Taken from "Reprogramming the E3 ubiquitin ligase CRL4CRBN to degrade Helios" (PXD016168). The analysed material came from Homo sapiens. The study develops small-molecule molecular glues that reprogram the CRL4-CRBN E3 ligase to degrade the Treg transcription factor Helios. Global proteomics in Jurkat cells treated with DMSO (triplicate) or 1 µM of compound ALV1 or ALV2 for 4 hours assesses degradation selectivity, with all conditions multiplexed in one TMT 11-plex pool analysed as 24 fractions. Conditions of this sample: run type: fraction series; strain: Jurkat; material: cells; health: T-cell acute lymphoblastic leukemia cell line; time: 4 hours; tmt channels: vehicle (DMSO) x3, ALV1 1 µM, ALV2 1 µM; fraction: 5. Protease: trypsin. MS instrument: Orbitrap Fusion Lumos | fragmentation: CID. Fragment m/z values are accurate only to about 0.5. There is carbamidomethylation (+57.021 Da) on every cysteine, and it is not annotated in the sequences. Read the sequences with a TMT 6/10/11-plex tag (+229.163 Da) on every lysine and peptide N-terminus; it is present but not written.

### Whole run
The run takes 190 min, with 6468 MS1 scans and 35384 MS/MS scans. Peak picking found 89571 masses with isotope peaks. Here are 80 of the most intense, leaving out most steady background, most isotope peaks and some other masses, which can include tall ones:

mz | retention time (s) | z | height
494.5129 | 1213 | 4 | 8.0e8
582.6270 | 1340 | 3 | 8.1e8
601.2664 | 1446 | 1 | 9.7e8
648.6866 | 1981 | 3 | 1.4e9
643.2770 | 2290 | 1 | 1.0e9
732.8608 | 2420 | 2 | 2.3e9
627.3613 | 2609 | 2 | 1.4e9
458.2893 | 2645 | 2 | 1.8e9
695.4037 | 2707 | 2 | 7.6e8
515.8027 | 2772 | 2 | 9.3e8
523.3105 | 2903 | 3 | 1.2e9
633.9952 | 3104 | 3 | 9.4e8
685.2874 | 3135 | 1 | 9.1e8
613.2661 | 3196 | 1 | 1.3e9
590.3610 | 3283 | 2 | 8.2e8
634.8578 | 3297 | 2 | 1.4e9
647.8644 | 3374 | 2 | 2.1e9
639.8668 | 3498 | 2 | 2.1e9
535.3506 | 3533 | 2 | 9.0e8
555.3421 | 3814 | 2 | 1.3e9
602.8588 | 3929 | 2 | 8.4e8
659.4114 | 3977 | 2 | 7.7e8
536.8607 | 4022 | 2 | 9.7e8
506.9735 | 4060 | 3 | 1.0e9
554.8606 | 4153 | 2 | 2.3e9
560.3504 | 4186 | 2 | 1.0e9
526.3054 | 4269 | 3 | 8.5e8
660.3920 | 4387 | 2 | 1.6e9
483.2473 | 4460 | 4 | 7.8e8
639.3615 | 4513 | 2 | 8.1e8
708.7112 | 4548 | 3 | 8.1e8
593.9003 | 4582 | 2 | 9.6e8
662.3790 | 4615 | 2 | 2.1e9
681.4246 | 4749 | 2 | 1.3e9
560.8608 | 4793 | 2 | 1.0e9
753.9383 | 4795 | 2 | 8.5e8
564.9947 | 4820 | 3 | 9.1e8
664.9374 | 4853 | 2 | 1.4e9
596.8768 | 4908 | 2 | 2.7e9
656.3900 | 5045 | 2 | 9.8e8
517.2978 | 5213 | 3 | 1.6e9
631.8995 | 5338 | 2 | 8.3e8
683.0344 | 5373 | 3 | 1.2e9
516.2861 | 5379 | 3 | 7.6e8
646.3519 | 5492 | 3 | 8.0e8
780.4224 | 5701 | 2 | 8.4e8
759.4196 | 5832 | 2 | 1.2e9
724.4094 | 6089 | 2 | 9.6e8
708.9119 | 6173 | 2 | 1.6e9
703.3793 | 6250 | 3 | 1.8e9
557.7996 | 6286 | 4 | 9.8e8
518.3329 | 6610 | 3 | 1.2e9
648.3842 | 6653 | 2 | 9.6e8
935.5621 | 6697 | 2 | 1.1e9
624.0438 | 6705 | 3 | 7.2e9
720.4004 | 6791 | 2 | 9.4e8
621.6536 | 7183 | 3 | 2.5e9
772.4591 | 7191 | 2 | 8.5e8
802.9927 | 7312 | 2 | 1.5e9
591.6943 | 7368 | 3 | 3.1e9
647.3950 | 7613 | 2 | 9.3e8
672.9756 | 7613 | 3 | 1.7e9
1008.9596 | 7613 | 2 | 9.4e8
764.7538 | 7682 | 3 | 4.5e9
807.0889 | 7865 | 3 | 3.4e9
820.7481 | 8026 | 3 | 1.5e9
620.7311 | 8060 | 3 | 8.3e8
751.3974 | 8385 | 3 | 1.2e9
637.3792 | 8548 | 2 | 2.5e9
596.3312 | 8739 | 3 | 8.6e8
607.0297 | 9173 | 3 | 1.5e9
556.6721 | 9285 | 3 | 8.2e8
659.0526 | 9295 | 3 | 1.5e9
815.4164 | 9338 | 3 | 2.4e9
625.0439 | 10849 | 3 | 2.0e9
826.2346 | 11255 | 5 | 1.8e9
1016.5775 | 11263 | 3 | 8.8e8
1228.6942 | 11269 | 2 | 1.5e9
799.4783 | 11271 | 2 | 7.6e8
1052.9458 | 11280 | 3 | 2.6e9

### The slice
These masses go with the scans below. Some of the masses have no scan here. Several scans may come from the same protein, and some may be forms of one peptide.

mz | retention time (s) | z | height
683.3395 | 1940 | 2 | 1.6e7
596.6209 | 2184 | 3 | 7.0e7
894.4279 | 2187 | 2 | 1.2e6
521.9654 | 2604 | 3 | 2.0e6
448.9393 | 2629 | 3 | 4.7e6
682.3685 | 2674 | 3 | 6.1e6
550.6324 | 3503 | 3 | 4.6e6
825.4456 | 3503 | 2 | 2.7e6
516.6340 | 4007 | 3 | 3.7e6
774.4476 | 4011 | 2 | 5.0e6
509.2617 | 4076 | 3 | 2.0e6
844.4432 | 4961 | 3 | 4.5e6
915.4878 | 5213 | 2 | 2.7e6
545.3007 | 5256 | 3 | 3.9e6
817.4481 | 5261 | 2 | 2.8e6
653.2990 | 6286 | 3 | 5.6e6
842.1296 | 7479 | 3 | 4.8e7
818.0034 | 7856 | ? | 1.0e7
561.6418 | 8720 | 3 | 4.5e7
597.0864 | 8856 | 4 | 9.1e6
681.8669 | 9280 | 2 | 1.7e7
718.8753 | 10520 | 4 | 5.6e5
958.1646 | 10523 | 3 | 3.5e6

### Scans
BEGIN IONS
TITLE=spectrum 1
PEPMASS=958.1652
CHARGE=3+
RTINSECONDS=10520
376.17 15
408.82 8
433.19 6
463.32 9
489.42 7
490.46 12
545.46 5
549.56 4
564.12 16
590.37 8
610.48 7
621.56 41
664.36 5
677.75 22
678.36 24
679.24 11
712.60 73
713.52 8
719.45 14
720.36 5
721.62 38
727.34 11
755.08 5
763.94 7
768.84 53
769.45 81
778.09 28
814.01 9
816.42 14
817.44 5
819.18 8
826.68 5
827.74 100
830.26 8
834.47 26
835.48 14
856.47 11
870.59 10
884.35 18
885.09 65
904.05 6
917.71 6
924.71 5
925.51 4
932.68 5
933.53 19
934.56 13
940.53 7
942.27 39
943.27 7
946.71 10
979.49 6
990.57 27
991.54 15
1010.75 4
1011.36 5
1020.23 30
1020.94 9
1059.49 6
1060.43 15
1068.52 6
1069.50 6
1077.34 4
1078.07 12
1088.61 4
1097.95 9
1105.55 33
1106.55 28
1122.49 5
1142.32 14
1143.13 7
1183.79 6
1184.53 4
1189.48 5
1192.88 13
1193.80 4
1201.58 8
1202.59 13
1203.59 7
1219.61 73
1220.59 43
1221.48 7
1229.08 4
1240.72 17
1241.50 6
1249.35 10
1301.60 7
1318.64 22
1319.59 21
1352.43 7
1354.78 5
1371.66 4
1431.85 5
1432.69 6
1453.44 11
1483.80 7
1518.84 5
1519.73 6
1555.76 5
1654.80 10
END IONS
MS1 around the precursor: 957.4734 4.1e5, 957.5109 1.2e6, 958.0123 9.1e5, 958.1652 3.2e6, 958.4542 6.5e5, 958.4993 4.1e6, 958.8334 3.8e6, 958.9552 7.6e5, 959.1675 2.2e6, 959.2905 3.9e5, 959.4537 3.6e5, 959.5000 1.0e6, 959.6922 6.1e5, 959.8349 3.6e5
Peptide: SQYAHYFDLSLVNN[Deamidated]GVDETLK
Reliability: 98%
Assigned peaks:
376.17  y_1
489.42  y_2
590.37  y_3
719.45  y_4
834.47  y_5
933.53  y_6
990.57  y_7
1105.55  y_8
1219.61  y_9
610.48  y_9(2+)
1318.64  y_10
1431.85  y_11
1518.84  y_12
1097.95  y_17(2+)
408.82  b_5(2+)
979.49  b_6
490.46  b_6(2+)
621.56  b_8(2+)
1354.78  b_9
677.75  b_9(2+)
721.62  b_10(2+)
778.09  b_11(2+)
827.74  b_12(2+)
884.35  b_13(2+)
942.27  b_14(2+)
1020.23  b_16(2+)
1142.32  b_18(2+)
1192.88  b_19(2+)
1249.35  b_20(2+)
1201.58  y_9-H2O
1202.59  y_9-NH3
712.60  b_10-H2O(2+)
768.84  b_11-H2O(2+)
1068.52  b_17-H2O(2+)
816.42  b_5 or y_13(2+)
720.36  y_4 isotope
835.48  y_5 isotope
934.56  y_6 isotope
991.54  y_7 isotope
1106.55  y_8 isotope
1203.59  y_9-NH3 isotope
1220.59  y_9 isotope
1319.59  y_10 isotope
1432.69  y_11 isotope
1519.73  y_12 isotope

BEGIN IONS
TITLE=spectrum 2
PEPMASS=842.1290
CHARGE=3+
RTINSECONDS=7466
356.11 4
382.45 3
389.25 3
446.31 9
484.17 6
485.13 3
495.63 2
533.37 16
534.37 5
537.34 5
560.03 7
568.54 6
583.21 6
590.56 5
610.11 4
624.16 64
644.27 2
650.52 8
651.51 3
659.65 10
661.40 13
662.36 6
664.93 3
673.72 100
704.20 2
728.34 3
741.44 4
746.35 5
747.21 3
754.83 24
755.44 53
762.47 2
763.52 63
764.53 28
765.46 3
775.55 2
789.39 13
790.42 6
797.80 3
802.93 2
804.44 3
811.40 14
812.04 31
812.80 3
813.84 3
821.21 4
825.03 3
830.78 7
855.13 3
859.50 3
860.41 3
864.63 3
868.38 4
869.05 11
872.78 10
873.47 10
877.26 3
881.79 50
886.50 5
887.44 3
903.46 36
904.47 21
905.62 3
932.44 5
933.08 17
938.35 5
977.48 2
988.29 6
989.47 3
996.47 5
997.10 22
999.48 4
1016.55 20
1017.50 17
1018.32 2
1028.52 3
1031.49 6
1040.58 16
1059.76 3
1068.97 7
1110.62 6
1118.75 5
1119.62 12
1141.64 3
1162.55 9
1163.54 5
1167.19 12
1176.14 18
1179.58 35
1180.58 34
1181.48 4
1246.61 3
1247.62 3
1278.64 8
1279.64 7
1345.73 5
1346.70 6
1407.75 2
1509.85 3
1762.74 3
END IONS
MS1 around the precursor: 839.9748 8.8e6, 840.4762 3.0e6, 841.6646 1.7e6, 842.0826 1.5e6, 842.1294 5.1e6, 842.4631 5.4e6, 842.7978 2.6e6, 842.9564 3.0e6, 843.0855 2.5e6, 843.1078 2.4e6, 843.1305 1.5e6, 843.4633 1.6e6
Peptide: IGHLLPEEQVYLNQQSGTIR
Reliability: 99%
Assigned peaks:
389.25  y_3
446.31  y_4
533.37  y_5
661.40  y_6
789.39  y_7
903.46  y_8
1016.55  y_9
1179.58  y_10
1278.64  y_11
881.79  y_15(2+)
537.34  b_3
650.52  b_4
763.52  b_5
1118.75  b_8
1246.61  b_9
624.16  b_9(2+)
1345.73  b_10
673.72  b_10(2+)
754.83  b_11(2+)
811.40  b_12(2+)
999.48  y_9-NH3
1162.55  y_10-NH3
872.78  y_15-H2O(2+) or y_15-NH3(2+)
534.37  y_5 isotope
651.51  b_4 isotope
662.36  y_6 isotope
764.53  b_5 isotope
790.42  y_7 isotope
904.47  y_8 isotope
1017.50  y_9 isotope
1163.54  y_10-NH3 isotope
1247.62  b_9 isotope
1279.64  y_11 isotope

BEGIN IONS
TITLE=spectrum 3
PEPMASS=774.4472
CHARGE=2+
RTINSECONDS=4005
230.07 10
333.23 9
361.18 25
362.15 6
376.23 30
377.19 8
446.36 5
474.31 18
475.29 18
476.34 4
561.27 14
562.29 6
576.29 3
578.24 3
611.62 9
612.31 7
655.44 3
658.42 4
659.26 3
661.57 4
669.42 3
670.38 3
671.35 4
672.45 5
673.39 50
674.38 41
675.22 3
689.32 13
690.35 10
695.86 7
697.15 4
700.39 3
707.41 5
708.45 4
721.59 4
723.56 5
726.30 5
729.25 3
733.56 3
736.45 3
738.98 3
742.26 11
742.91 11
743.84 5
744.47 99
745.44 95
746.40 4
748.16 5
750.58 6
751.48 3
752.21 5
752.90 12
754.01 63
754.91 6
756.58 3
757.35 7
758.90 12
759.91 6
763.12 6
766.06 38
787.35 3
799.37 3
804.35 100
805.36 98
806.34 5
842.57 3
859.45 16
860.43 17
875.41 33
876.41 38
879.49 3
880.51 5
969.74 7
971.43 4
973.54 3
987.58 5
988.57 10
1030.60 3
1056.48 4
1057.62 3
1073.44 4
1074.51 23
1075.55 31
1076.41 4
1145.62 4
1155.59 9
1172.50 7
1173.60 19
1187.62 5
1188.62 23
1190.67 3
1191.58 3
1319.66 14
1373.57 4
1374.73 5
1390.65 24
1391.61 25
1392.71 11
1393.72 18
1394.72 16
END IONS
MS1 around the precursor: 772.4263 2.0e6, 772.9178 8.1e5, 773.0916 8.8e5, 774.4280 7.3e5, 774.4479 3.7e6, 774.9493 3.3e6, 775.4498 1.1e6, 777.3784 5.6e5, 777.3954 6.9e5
Peptide: MLSQDAPTVK
Reliability: 99%
Assigned peaks:
376.23  y_1
475.29  y_2
576.29  y_3
673.39  y_4
744.47  y_5
859.45  y_6
987.58  y_7
1074.51  y_8
1187.62  y_9
361.18  b_1
474.31  b_2
561.27  b_3
689.32  b_4
804.35  b_5
875.41  b_6
1073.44  b_8
1172.50  b_9
655.44  y_4-H2O
671.35  b_4-H2O
672.45  b_4-NH3
787.35  b_5-NH3
1155.59  b_9-NH3
333.23  a_1
362.15  b_1 isotope
377.19  y_1 isotope
476.34  y_2 isotope
562.29  b_3 isotope

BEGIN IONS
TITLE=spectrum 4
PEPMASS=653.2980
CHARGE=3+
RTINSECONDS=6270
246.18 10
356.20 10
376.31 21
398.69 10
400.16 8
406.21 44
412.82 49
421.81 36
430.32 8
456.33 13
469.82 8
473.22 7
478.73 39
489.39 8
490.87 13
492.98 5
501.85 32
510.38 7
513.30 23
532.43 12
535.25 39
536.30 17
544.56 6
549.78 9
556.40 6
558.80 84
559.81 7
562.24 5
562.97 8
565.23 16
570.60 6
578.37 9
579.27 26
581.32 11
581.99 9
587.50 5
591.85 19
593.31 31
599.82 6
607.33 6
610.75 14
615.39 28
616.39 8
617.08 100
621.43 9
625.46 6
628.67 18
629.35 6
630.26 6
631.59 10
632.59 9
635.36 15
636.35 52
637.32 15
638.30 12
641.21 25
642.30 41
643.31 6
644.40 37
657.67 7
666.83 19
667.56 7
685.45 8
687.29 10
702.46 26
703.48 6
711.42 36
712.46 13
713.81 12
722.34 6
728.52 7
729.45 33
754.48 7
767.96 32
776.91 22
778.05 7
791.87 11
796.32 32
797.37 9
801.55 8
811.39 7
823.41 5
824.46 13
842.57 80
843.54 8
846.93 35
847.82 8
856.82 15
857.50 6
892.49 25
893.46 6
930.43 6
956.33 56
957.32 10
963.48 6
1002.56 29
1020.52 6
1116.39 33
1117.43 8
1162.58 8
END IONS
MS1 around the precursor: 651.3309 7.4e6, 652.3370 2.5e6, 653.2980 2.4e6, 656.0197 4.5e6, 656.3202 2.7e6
Peptide: GLLESLCCCTECAR
Reliability: 99%
Assigned peaks:
246.18  y_2
406.21  y_3
535.25  y_4
636.35  y_5
796.32  y_6
398.69  y_6(2+)
956.33  y_7
478.73  y_7(2+)
1116.39  y_8
558.80  y_8(2+)
615.39  y_9(2+)
400.16  b_2
513.30  b_3
642.30  b_4
729.45  b_5
842.57  b_6
1002.56  b_7
501.85  b_7(2+)
1162.58  b_8
581.99  b_8(2+)
776.91  b_11(2+)
856.82  b_12(2+)
892.49  b_13(2+)
711.42  b_5-H2O
824.46  b_6-H2O
767.96  b_11-H2O(2+)
536.30  y_4 isotope
637.32  y_5 isotope
643.31  b_4 isotope
797.37  y_6 isotope
843.54  b_6 isotope
957.32  y_7 isotope
1117.43  y_8 isotope

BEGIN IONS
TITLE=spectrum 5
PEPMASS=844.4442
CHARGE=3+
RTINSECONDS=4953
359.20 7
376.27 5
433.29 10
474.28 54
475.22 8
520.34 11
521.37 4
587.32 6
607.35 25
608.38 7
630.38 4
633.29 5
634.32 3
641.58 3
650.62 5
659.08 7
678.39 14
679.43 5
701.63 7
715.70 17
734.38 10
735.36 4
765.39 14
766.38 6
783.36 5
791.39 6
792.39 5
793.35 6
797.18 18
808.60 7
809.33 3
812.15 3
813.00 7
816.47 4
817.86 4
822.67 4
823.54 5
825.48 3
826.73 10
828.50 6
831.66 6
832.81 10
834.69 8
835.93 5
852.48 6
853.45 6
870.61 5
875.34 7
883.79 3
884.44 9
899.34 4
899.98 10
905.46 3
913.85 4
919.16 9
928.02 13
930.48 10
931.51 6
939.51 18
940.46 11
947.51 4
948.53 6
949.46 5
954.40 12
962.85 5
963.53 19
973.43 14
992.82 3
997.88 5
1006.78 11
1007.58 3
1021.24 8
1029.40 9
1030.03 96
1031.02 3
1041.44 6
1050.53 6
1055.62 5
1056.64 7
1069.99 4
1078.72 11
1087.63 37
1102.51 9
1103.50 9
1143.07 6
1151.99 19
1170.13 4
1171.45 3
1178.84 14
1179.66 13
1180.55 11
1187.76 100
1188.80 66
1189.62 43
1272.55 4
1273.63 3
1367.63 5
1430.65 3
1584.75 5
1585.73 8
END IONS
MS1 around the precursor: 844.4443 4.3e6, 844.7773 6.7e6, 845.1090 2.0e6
Peptide: EDLFGRPSQGLYSSSASSGK
Reliability: 99%
Assigned peaks:
376.27  y_1
433.29  y_2
520.34  y_3
607.35  y_4
678.39  y_5
765.39  y_6
852.48  y_7
939.51  y_8
1102.51  y_9
1584.75  y_14
973.43  y_17(2+)
1030.03  y_18(2+)
474.28  b_2
587.32  b_3
734.38  b_4
791.39  b_5
947.51  b_6
630.38  b_9(2+)
715.70  b_11(2+)
797.18  b_12(2+)
884.44  b_14(2+)
1006.78  b_17(2+)
1078.72  b_19(2+)
930.48  b_6-NH3
475.22  b_2 isotope
521.37  y_3 isotope
679.43  y_5 isotope
766.38  y_6 isotope
931.51  b_6-NH3 isotope
940.46  y_8 isotope

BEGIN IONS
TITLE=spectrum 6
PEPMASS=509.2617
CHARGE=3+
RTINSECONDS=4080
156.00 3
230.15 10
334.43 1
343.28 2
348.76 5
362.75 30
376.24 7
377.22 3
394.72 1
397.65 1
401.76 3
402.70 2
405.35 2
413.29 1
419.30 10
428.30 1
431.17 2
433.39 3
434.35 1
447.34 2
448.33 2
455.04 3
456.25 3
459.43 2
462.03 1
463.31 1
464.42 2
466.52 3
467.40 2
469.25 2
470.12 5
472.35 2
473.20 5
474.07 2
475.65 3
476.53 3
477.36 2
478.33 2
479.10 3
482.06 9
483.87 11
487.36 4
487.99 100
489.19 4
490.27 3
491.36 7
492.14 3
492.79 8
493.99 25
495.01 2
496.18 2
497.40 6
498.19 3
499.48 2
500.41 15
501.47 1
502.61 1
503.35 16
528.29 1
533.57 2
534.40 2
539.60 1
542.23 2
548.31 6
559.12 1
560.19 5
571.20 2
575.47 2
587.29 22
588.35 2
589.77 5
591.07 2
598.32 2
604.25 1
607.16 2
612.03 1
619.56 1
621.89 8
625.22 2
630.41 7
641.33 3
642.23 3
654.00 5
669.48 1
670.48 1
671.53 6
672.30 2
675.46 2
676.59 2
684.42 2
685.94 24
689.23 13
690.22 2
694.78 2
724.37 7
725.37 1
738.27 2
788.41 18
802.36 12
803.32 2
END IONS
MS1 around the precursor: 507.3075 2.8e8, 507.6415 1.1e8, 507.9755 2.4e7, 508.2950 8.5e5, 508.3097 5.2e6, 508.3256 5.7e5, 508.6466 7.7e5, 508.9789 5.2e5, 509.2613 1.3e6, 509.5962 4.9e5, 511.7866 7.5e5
Peptide: LLMHLEEM[Oxidation]QH
Reliability: 99%
Assigned peaks:
156.00  y_1
431.17  y_3
560.19  y_4
689.23  y_5
802.36  y_6
401.76  y_6(2+)
343.28  b_1
456.25  b_2
587.29  b_3
724.37  b_4
362.75  b_4(2+)
419.30  b_5(2+)
483.87  b_6(2+)
548.31  b_7(2+)
621.89  b_8(2+)
685.94  b_9(2+)
503.35  p-H2O(3+)
588.35  b_3 isotope
690.22  y_5 isotope
725.37  b_4 isotope
803.32  y_6 isotope

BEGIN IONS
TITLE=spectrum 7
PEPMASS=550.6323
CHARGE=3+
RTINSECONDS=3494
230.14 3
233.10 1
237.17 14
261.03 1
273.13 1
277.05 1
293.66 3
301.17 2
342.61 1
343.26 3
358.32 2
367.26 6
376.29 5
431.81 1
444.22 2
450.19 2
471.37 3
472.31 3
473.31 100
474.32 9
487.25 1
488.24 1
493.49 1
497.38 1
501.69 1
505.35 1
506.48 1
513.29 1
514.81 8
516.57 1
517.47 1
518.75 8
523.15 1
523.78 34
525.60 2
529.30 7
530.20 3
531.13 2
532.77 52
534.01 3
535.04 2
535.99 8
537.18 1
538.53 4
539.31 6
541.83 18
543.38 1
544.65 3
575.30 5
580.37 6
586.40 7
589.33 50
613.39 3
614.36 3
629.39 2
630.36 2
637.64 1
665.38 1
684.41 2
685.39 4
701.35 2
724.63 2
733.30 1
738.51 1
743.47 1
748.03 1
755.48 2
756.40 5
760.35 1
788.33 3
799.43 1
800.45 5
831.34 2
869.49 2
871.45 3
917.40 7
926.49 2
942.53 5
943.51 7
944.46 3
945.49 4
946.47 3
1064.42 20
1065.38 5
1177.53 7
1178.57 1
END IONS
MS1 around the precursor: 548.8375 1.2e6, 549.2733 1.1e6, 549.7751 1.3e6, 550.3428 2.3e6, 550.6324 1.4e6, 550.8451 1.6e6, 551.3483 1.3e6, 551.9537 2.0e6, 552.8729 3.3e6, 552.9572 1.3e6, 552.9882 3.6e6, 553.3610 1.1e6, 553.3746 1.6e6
Peptide: LQDDSEM[Oxidation]LPK
Reliability: 99%
Assigned peaks:
376.29  y_1
473.31  y_2
237.17  y_2(2+)
367.26  y_4(2+)
343.26  b_1
471.37  b_2
701.35  b_4
788.33  b_5
917.40  b_6
1064.42  b_7
1177.53  b_8
589.33  b_8(2+)
684.41  b_4-NH3
523.78  b_7-H2O(2+) or y_7-H2O(2+)
532.77  y_7(2+) or b_7(2+)
474.32  y_2 isotope
1065.38  b_7 isotope
1178.57  b_8 isotope

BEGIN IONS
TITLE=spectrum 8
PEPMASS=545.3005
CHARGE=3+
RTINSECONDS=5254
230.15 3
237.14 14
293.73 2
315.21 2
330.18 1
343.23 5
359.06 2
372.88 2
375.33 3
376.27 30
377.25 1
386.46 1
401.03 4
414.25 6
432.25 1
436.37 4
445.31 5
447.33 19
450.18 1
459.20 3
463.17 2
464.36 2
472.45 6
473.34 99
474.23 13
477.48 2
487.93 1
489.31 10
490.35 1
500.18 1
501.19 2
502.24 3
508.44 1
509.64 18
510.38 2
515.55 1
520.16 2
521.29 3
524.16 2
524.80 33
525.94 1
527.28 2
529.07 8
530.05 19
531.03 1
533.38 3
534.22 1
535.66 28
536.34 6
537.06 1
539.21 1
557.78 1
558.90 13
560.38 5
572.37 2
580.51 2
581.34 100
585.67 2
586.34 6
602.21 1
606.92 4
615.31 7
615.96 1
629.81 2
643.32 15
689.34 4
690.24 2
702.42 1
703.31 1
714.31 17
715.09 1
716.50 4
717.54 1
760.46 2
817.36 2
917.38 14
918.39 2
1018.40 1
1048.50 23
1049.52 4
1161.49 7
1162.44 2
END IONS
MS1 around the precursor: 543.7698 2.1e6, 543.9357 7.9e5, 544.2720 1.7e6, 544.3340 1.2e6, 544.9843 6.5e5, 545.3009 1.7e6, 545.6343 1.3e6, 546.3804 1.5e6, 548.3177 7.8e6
Against scan 7, this peptide measures about 16.00 Da lighter. The peaks in common include that scan's b_1, b_6, y_1, y_2 and y_2(2+). Moved by the same mass, divided by the ion's charge: that scan's b_8 to 1161.49, b_8(2+) to 581.34.
Peptide: LQDDSEMLPK
Reliability: 99%
Assigned peaks:
376.27  y_1
473.34  y_2
237.14  y_2(2+)
343.23  b_1
917.38  b_6
459.20  b_6(2+)
1161.49  b_8
581.34  b_8(2+)
629.81  b_9(2+)
524.80  y_7(2+) or b_7(2+)
1048.50  y_7 or b_7
377.25  y_1 isotope
474.23  y_2 isotope
918.39  b_6 isotope
1162.44  b_8 isotope

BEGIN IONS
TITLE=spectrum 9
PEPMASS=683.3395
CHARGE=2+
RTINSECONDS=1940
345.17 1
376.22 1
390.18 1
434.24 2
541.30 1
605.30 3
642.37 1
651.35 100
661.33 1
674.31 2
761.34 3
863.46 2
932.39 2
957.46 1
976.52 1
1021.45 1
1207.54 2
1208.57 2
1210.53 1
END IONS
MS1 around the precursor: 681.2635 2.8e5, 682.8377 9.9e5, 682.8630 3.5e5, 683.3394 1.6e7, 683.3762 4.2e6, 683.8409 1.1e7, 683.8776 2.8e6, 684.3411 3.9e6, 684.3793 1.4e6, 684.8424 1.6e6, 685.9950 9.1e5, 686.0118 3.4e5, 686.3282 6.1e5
Peptide: DM[Oxidation]IPTEMQR
Reliability: 90%
Assigned peaks:
434.24  y_3
761.34  y_6
345.17  b_1
605.30  b_3
932.39  b_6

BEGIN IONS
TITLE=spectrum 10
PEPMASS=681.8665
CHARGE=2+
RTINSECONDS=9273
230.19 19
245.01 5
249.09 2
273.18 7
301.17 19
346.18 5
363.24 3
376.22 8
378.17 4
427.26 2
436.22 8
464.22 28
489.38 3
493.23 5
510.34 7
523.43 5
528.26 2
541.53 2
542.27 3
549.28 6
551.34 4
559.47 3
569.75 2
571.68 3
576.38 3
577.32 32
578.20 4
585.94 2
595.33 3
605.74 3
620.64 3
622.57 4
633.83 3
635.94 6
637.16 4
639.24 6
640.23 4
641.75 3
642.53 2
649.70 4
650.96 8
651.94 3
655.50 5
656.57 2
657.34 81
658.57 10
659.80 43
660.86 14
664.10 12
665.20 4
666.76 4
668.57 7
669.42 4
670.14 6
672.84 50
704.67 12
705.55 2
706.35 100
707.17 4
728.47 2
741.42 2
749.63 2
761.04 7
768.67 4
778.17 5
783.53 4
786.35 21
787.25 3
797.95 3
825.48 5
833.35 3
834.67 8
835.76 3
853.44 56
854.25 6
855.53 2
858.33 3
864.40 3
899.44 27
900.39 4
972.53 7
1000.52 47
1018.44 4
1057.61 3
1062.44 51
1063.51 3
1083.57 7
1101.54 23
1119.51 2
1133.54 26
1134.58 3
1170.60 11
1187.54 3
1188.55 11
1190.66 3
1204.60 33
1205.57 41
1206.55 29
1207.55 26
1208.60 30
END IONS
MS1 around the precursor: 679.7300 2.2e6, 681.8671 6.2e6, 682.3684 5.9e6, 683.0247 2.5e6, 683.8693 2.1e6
Peptide: AYLEFFTSR
Reliability: 99%
Assigned peaks:
363.24  y_3
657.34  y_5
786.35  y_6
899.44  y_7
1062.44  y_8
301.17  b_1
464.22  b_2
577.32  b_3
706.35  b_4
853.44  b_5
1000.52  b_6
1101.54  b_7
1188.55  b_8
346.18  y_3-NH3
493.23  y_4-NH3
1083.57  b_7-H2O
1170.60  b_8-H2O
273.18  a_1
436.22  a_2
549.28  a_3
825.48  a_5
972.53  a_6
672.84  p-H2O(2+)
578.20  b_3 isotope
707.17  b_4 isotope
787.25  y_6 isotope
854.25  b_5 isotope
900.39  y_7 isotope
1063.51  y_8 isotope

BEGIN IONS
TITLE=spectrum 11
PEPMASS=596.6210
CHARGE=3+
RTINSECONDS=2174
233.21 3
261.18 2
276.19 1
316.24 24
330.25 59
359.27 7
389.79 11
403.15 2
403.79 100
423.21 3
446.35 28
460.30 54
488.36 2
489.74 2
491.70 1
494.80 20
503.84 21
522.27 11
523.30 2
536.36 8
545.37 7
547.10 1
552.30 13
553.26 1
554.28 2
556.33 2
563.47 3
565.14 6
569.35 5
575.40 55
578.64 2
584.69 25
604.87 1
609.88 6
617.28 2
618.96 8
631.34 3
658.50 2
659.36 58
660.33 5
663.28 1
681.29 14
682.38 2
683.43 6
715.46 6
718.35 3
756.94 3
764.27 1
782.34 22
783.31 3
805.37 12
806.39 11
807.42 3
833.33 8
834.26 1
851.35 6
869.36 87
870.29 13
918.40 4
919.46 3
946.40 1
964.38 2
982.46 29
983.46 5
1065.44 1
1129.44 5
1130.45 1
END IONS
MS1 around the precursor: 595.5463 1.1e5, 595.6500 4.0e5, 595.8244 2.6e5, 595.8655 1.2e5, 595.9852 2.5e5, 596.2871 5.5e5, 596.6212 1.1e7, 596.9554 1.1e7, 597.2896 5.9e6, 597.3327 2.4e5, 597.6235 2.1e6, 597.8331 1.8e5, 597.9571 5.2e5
Peptide: EYHFISTEEM[Oxidation]TR
Reliability: 99%
Assigned peaks:
423.21  y_3
552.30  y_4
681.29  y_5
782.34  y_6
869.36  y_7
982.46  y_8
1129.44  y_9
715.46  y_11(2+)
359.27  b_1
522.27  b_2
659.36  b_3
330.25  b_3(2+)
403.79  b_4(2+)
460.30  b_5(2+)
503.84  b_6(2+)
554.28  b_7(2+)
618.96  b_8(2+)
683.43  b_9(2+)
756.94  b_10(2+)
851.35  y_7-H2O
494.80  b_6-H2O(2+)
545.37  b_7-H2O(2+)
609.88  b_8-H2O(2+)
631.34  a_3
523.30  b_2 isotope
553.26  y_4 isotope
660.33  b_3 isotope
682.38  y_5 isotope
783.31  y_6 isotope
870.29  y_7 isotope
983.46  y_8 isotope
1130.45  y_9 isotope

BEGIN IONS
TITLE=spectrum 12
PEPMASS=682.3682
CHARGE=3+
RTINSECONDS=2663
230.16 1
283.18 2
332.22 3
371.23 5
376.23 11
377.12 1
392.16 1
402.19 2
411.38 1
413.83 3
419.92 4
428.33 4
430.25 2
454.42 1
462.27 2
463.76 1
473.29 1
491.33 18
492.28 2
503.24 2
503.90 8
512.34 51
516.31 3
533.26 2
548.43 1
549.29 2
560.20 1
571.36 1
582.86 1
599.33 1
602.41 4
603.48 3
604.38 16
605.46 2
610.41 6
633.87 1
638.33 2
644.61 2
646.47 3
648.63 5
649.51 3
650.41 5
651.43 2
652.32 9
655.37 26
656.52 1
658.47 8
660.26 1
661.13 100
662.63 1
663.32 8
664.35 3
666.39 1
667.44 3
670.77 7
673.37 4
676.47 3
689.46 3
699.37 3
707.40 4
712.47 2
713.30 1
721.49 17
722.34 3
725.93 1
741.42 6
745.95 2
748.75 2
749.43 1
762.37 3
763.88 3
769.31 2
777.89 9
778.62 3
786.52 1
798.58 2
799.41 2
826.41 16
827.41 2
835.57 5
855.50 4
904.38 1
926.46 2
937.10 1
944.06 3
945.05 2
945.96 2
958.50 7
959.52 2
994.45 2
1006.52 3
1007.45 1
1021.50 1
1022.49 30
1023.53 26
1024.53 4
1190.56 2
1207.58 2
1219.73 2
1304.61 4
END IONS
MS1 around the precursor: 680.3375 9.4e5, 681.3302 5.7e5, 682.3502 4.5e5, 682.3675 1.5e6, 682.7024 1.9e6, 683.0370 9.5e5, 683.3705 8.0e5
Peptide: TGQM[Oxidation]YPVPANHLDK
Reliability: 99%
Assigned peaks:
376.23  y_1
491.33  y_2
604.38  y_3
741.42  y_4
855.50  y_5
428.33  y_5(2+)
926.46  y_6
512.34  y_7(2+)
610.41  y_9(2+)
516.31  b_3
663.32  b_4
826.41  b_5
1022.49  b_7
1304.61  b_10
721.49  b_11(2+)
777.89  b_12(2+)
835.57  b_13(2+)
1006.52  y_7-NH3
377.12  y_1 isotope
492.28  y_2 isotope
605.46  y_3 isotope
664.35  b_4 isotope
827.41  b_5 isotope
1007.45  y_7-NH3 isotope

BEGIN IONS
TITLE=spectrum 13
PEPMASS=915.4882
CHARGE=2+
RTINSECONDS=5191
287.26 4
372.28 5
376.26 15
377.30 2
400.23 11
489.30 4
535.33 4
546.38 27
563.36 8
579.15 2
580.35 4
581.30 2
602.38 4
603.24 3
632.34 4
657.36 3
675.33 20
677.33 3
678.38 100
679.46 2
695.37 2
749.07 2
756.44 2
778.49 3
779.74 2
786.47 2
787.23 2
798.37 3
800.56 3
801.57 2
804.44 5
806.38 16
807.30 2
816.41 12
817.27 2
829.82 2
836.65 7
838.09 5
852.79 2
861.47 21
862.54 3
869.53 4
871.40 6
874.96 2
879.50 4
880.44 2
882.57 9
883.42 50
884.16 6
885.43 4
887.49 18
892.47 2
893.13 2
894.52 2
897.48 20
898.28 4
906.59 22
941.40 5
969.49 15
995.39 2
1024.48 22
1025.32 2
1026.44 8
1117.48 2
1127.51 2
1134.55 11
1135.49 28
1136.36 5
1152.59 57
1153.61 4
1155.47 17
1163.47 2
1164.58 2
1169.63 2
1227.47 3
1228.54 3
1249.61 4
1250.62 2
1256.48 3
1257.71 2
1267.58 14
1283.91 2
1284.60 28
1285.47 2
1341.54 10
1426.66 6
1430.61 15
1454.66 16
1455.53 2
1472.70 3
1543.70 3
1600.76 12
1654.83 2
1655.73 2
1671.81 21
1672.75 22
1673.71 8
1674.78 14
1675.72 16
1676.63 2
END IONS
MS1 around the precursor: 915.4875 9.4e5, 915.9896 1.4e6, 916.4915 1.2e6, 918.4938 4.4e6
Peptide: GLYDQYGEEGLK
Reliability: 99%
Assigned peaks:
376.26  y_1
489.30  y_2
546.38  y_3
675.33  y_4
804.44  y_5
861.47  y_6
1024.48  y_7
1152.59  y_8
1267.58  y_9
1430.61  y_10
1543.70  y_11
287.26  b_1
400.23  b_2
563.36  b_3
678.38  b_4
806.38  b_5
969.49  b_6
1026.44  b_7
1155.47  b_8
1284.60  b_9
1341.54  b_10
1454.66  b_11
657.36  y_4-H2O
786.47  y_5-H2O
1134.55  y_8-H2O
1135.49  y_8-NH3
1249.61  y_9-H2O
372.28  a_2
535.33  a_3
778.49  a_5
1426.66  a_11
906.59  p-H2O(2+)
377.30  y_1 isotope
679.46  b_4 isotope
807.30  b_5 isotope
862.54  y_6 isotope
1025.32  y_7 isotope
1136.36  y_8-NH3 isotope
1153.61  y_8 isotope
1285.47  b_9 isotope
1455.53  b_11 isotope

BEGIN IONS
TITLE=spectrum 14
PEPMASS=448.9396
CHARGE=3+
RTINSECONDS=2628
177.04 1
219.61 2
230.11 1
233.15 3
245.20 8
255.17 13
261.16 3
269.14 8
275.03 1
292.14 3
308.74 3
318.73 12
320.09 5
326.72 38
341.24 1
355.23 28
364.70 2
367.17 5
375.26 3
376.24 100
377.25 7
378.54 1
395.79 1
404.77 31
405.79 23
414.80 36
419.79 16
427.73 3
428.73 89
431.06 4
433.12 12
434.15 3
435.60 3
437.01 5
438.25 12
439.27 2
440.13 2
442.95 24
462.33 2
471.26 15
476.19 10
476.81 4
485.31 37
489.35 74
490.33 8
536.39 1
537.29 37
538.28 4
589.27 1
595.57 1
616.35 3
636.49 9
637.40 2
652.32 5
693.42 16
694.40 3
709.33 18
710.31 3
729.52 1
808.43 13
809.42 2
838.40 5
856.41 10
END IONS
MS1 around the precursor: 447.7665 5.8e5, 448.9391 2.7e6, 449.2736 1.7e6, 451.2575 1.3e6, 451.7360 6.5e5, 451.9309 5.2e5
Peptide: HAVN[Deamidated]GFLK
Reliability: 99%
Assigned peaks:
376.24  y_1
489.35  y_2
245.20  y_2(2+)
636.49  y_3
318.73  y_3(2+)
693.42  y_4
808.43  y_5
404.77  y_5(2+)
367.17  b_1
438.25  b_2
219.61  b_2(2+)
537.29  b_3
269.14  b_3(2+)
652.32  b_4
326.72  b_4(2+)
709.33  b_5
355.23  b_5(2+)
856.41  b_6
428.73  b_6(2+)
485.31  b_7(2+)
471.26  y_2-H2O
838.40  b_6-H2O
419.79  b_6-H2O(2+)
476.19  b_7-H2O(2+)
442.95  p-H2O(3+)
377.25  y_1 isotope
439.27  b_2 isotope
490.33  y_2 isotope
538.28  b_3 isotope
637.40  y_3 isotope
694.40  y_4 isotope
710.31  b_5 isotope
809.42  y_5 isotope

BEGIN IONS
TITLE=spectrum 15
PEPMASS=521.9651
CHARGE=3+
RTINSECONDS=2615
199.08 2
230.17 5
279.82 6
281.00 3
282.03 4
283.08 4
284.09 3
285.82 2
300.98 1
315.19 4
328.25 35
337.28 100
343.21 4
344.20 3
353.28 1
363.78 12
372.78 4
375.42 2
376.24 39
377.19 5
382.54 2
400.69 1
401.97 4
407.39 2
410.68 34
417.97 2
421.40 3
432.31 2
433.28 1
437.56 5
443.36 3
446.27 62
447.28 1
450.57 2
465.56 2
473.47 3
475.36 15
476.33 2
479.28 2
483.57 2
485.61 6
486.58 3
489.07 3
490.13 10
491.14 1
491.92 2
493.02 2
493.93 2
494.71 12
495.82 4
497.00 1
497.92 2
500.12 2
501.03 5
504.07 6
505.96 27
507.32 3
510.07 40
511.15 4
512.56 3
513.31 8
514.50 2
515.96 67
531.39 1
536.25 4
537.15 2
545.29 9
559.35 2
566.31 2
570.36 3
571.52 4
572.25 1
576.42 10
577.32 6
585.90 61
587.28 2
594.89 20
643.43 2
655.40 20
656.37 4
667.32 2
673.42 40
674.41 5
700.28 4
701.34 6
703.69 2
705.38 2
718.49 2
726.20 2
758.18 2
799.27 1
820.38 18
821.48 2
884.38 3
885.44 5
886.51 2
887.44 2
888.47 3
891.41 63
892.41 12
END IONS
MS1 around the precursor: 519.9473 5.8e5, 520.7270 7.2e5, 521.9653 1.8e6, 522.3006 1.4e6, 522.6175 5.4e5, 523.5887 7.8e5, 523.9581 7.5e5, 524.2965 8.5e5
Against scan 3, this peptide measures about 15.99 Da heavier. The peaks in common include that scan's y_1, y_2, y_3 and y_4. Shifted by that mass: that scan's b_2 to 490.13, b_4 to 705.38, b_5 to 820.38, b_6 to 891.41.
Peptide: M[Oxidation]LSQDAPTVK
Reliability: 99%
Assigned peaks:
376.24  y_1
475.36  y_2
576.42  y_3
673.42  y_4
337.28  y_4(2+)
372.78  y_5(2+)
490.13  b_2
705.38  b_4
820.38  b_5
410.68  b_5(2+)
891.41  b_6
446.27  b_6(2+)
545.29  b_8(2+)
655.40  y_4-H2O
363.78  y_5-H2O(2+)
494.71  b_7(2+) or y_7(2+)
515.96  p-H2O(3+)
476.33  y_2 isotope
491.14  b_2 isotope
674.41  y_4 isotope
821.48  b_5 isotope
892.41  b_6 isotope

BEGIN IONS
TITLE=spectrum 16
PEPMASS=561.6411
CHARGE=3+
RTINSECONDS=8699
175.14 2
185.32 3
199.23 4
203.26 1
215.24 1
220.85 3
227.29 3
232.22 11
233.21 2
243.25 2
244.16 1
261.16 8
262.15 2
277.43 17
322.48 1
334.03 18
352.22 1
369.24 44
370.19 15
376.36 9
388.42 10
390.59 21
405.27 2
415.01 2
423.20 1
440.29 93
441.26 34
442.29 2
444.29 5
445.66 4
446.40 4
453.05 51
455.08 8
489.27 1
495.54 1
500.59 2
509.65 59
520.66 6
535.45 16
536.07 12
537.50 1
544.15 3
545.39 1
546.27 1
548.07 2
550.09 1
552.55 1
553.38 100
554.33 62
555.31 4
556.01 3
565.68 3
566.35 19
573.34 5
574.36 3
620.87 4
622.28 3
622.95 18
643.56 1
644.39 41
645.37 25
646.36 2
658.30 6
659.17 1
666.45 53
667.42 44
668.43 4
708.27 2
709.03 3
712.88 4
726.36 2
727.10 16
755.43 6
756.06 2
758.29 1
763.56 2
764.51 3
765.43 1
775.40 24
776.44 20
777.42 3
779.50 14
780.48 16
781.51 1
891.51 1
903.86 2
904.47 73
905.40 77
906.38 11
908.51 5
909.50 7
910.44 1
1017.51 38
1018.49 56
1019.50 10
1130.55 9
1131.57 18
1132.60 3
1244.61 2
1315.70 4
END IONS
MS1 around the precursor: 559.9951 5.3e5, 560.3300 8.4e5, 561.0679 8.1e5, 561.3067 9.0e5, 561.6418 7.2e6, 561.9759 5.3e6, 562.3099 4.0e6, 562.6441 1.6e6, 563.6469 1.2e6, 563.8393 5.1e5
Peptide: VDEAMELIIAHGR
Reliability: 99%
Assigned peaks:
175.14  y_1
232.22  y_2
369.24  y_3
185.32  y_3(2+)
440.29  y_4
220.85  y_4(2+)
553.38  y_5
277.43  y_5(2+)
666.45  y_6
334.03  y_6(2+)
779.50  y_7
390.59  y_7(2+)
908.51  y_8
455.08  y_8(2+)
444.29  b_2
573.34  b_3
644.39  b_4
775.40  b_5
388.42  b_5(2+)
904.47  b_6
453.05  b_6(2+)
1017.51  b_7
509.65  b_7(2+)
1130.55  b_8
370.19  y_3 isotope
441.26  y_4 isotope

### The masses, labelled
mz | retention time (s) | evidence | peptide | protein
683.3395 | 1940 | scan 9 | DM[Oxidation]IPTEMQR | ARHGEF1
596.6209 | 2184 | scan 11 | EYHFISTEEM[Oxidation]TR | MPP1
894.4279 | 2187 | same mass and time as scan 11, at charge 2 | EYHFISTEEM[Oxidation]TR | MPP1
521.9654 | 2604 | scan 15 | M[Oxidation]LSQDAPTVK | NBN
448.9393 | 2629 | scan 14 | HAVN[Deamidated]GFLK | DUSP11
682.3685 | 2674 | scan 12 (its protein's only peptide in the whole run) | TGQM[Oxidation]YPVPANHLDK | DNA2 (rests on one peptide)
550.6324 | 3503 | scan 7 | LQDDSEM[Oxidation]LPK | NBN
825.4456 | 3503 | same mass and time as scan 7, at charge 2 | LQDDSEM[Oxidation]LPK | NBN
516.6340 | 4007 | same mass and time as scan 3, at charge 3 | MLSQDAPTVK | NBN
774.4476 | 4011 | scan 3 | MLSQDAPTVK | NBN
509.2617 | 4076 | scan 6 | LLMHLEEM[Oxidation]QH | ARHGEF1
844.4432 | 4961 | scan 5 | EDLFGRPSQGLYSSSASSGK | UBR5
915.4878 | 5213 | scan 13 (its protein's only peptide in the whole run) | GLYDQYGEEGLK | DNAJB5 (rests on one peptide)
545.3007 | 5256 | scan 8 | LQDDSEMLPK | NBN
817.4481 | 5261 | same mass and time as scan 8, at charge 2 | LQDDSEMLPK | NBN
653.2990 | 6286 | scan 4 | GLLESLCCCTECAR | UBR5
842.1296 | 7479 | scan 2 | IGHLLPEEQVYLNQQSGTIR | UBR5
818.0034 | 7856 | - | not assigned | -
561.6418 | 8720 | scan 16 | VDEAMELIIAHGR | UBR5
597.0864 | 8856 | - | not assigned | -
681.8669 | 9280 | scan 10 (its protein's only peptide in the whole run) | AYLEFFTSR | MTHFR (rests on one peptide)
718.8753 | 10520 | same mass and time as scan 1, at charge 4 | SQYAHYFDLSLVNN[Deamidated]GVDETLK | MPP1
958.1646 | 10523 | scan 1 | SQYAHYFDLSLVNN[Deamidated]GVDETLK | MPP1

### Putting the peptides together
- Scans 1 and 11: 2 peptides of 55 kDa erythrocyte membrane protein (MPP1, Q00013). These scans cover residues 330-341 and 424-444 of its 466 residues.
- Scans 2, 4, 5 and 16: 4 peptides of E3 ubiquitin-protein ligase UBR5 (UBR5, O95071). These scans cover residues 1200-1213, 1360-1379, 2064-2083 and 2442-2454 of its 2799 residues.
- Scans 3, 7, 8 and 15: 2 peptides of Nibrin (NBN, O60934). These scans cover residues 395-404 and 643-652 of its 754 residues.
- Scans 6 and 9: 2 peptides of Rho guanine nucleotide exchange factor 1 (ARHGEF1, Q92888). These scans cover residues 197-206 and 556-564 of its 912 residues.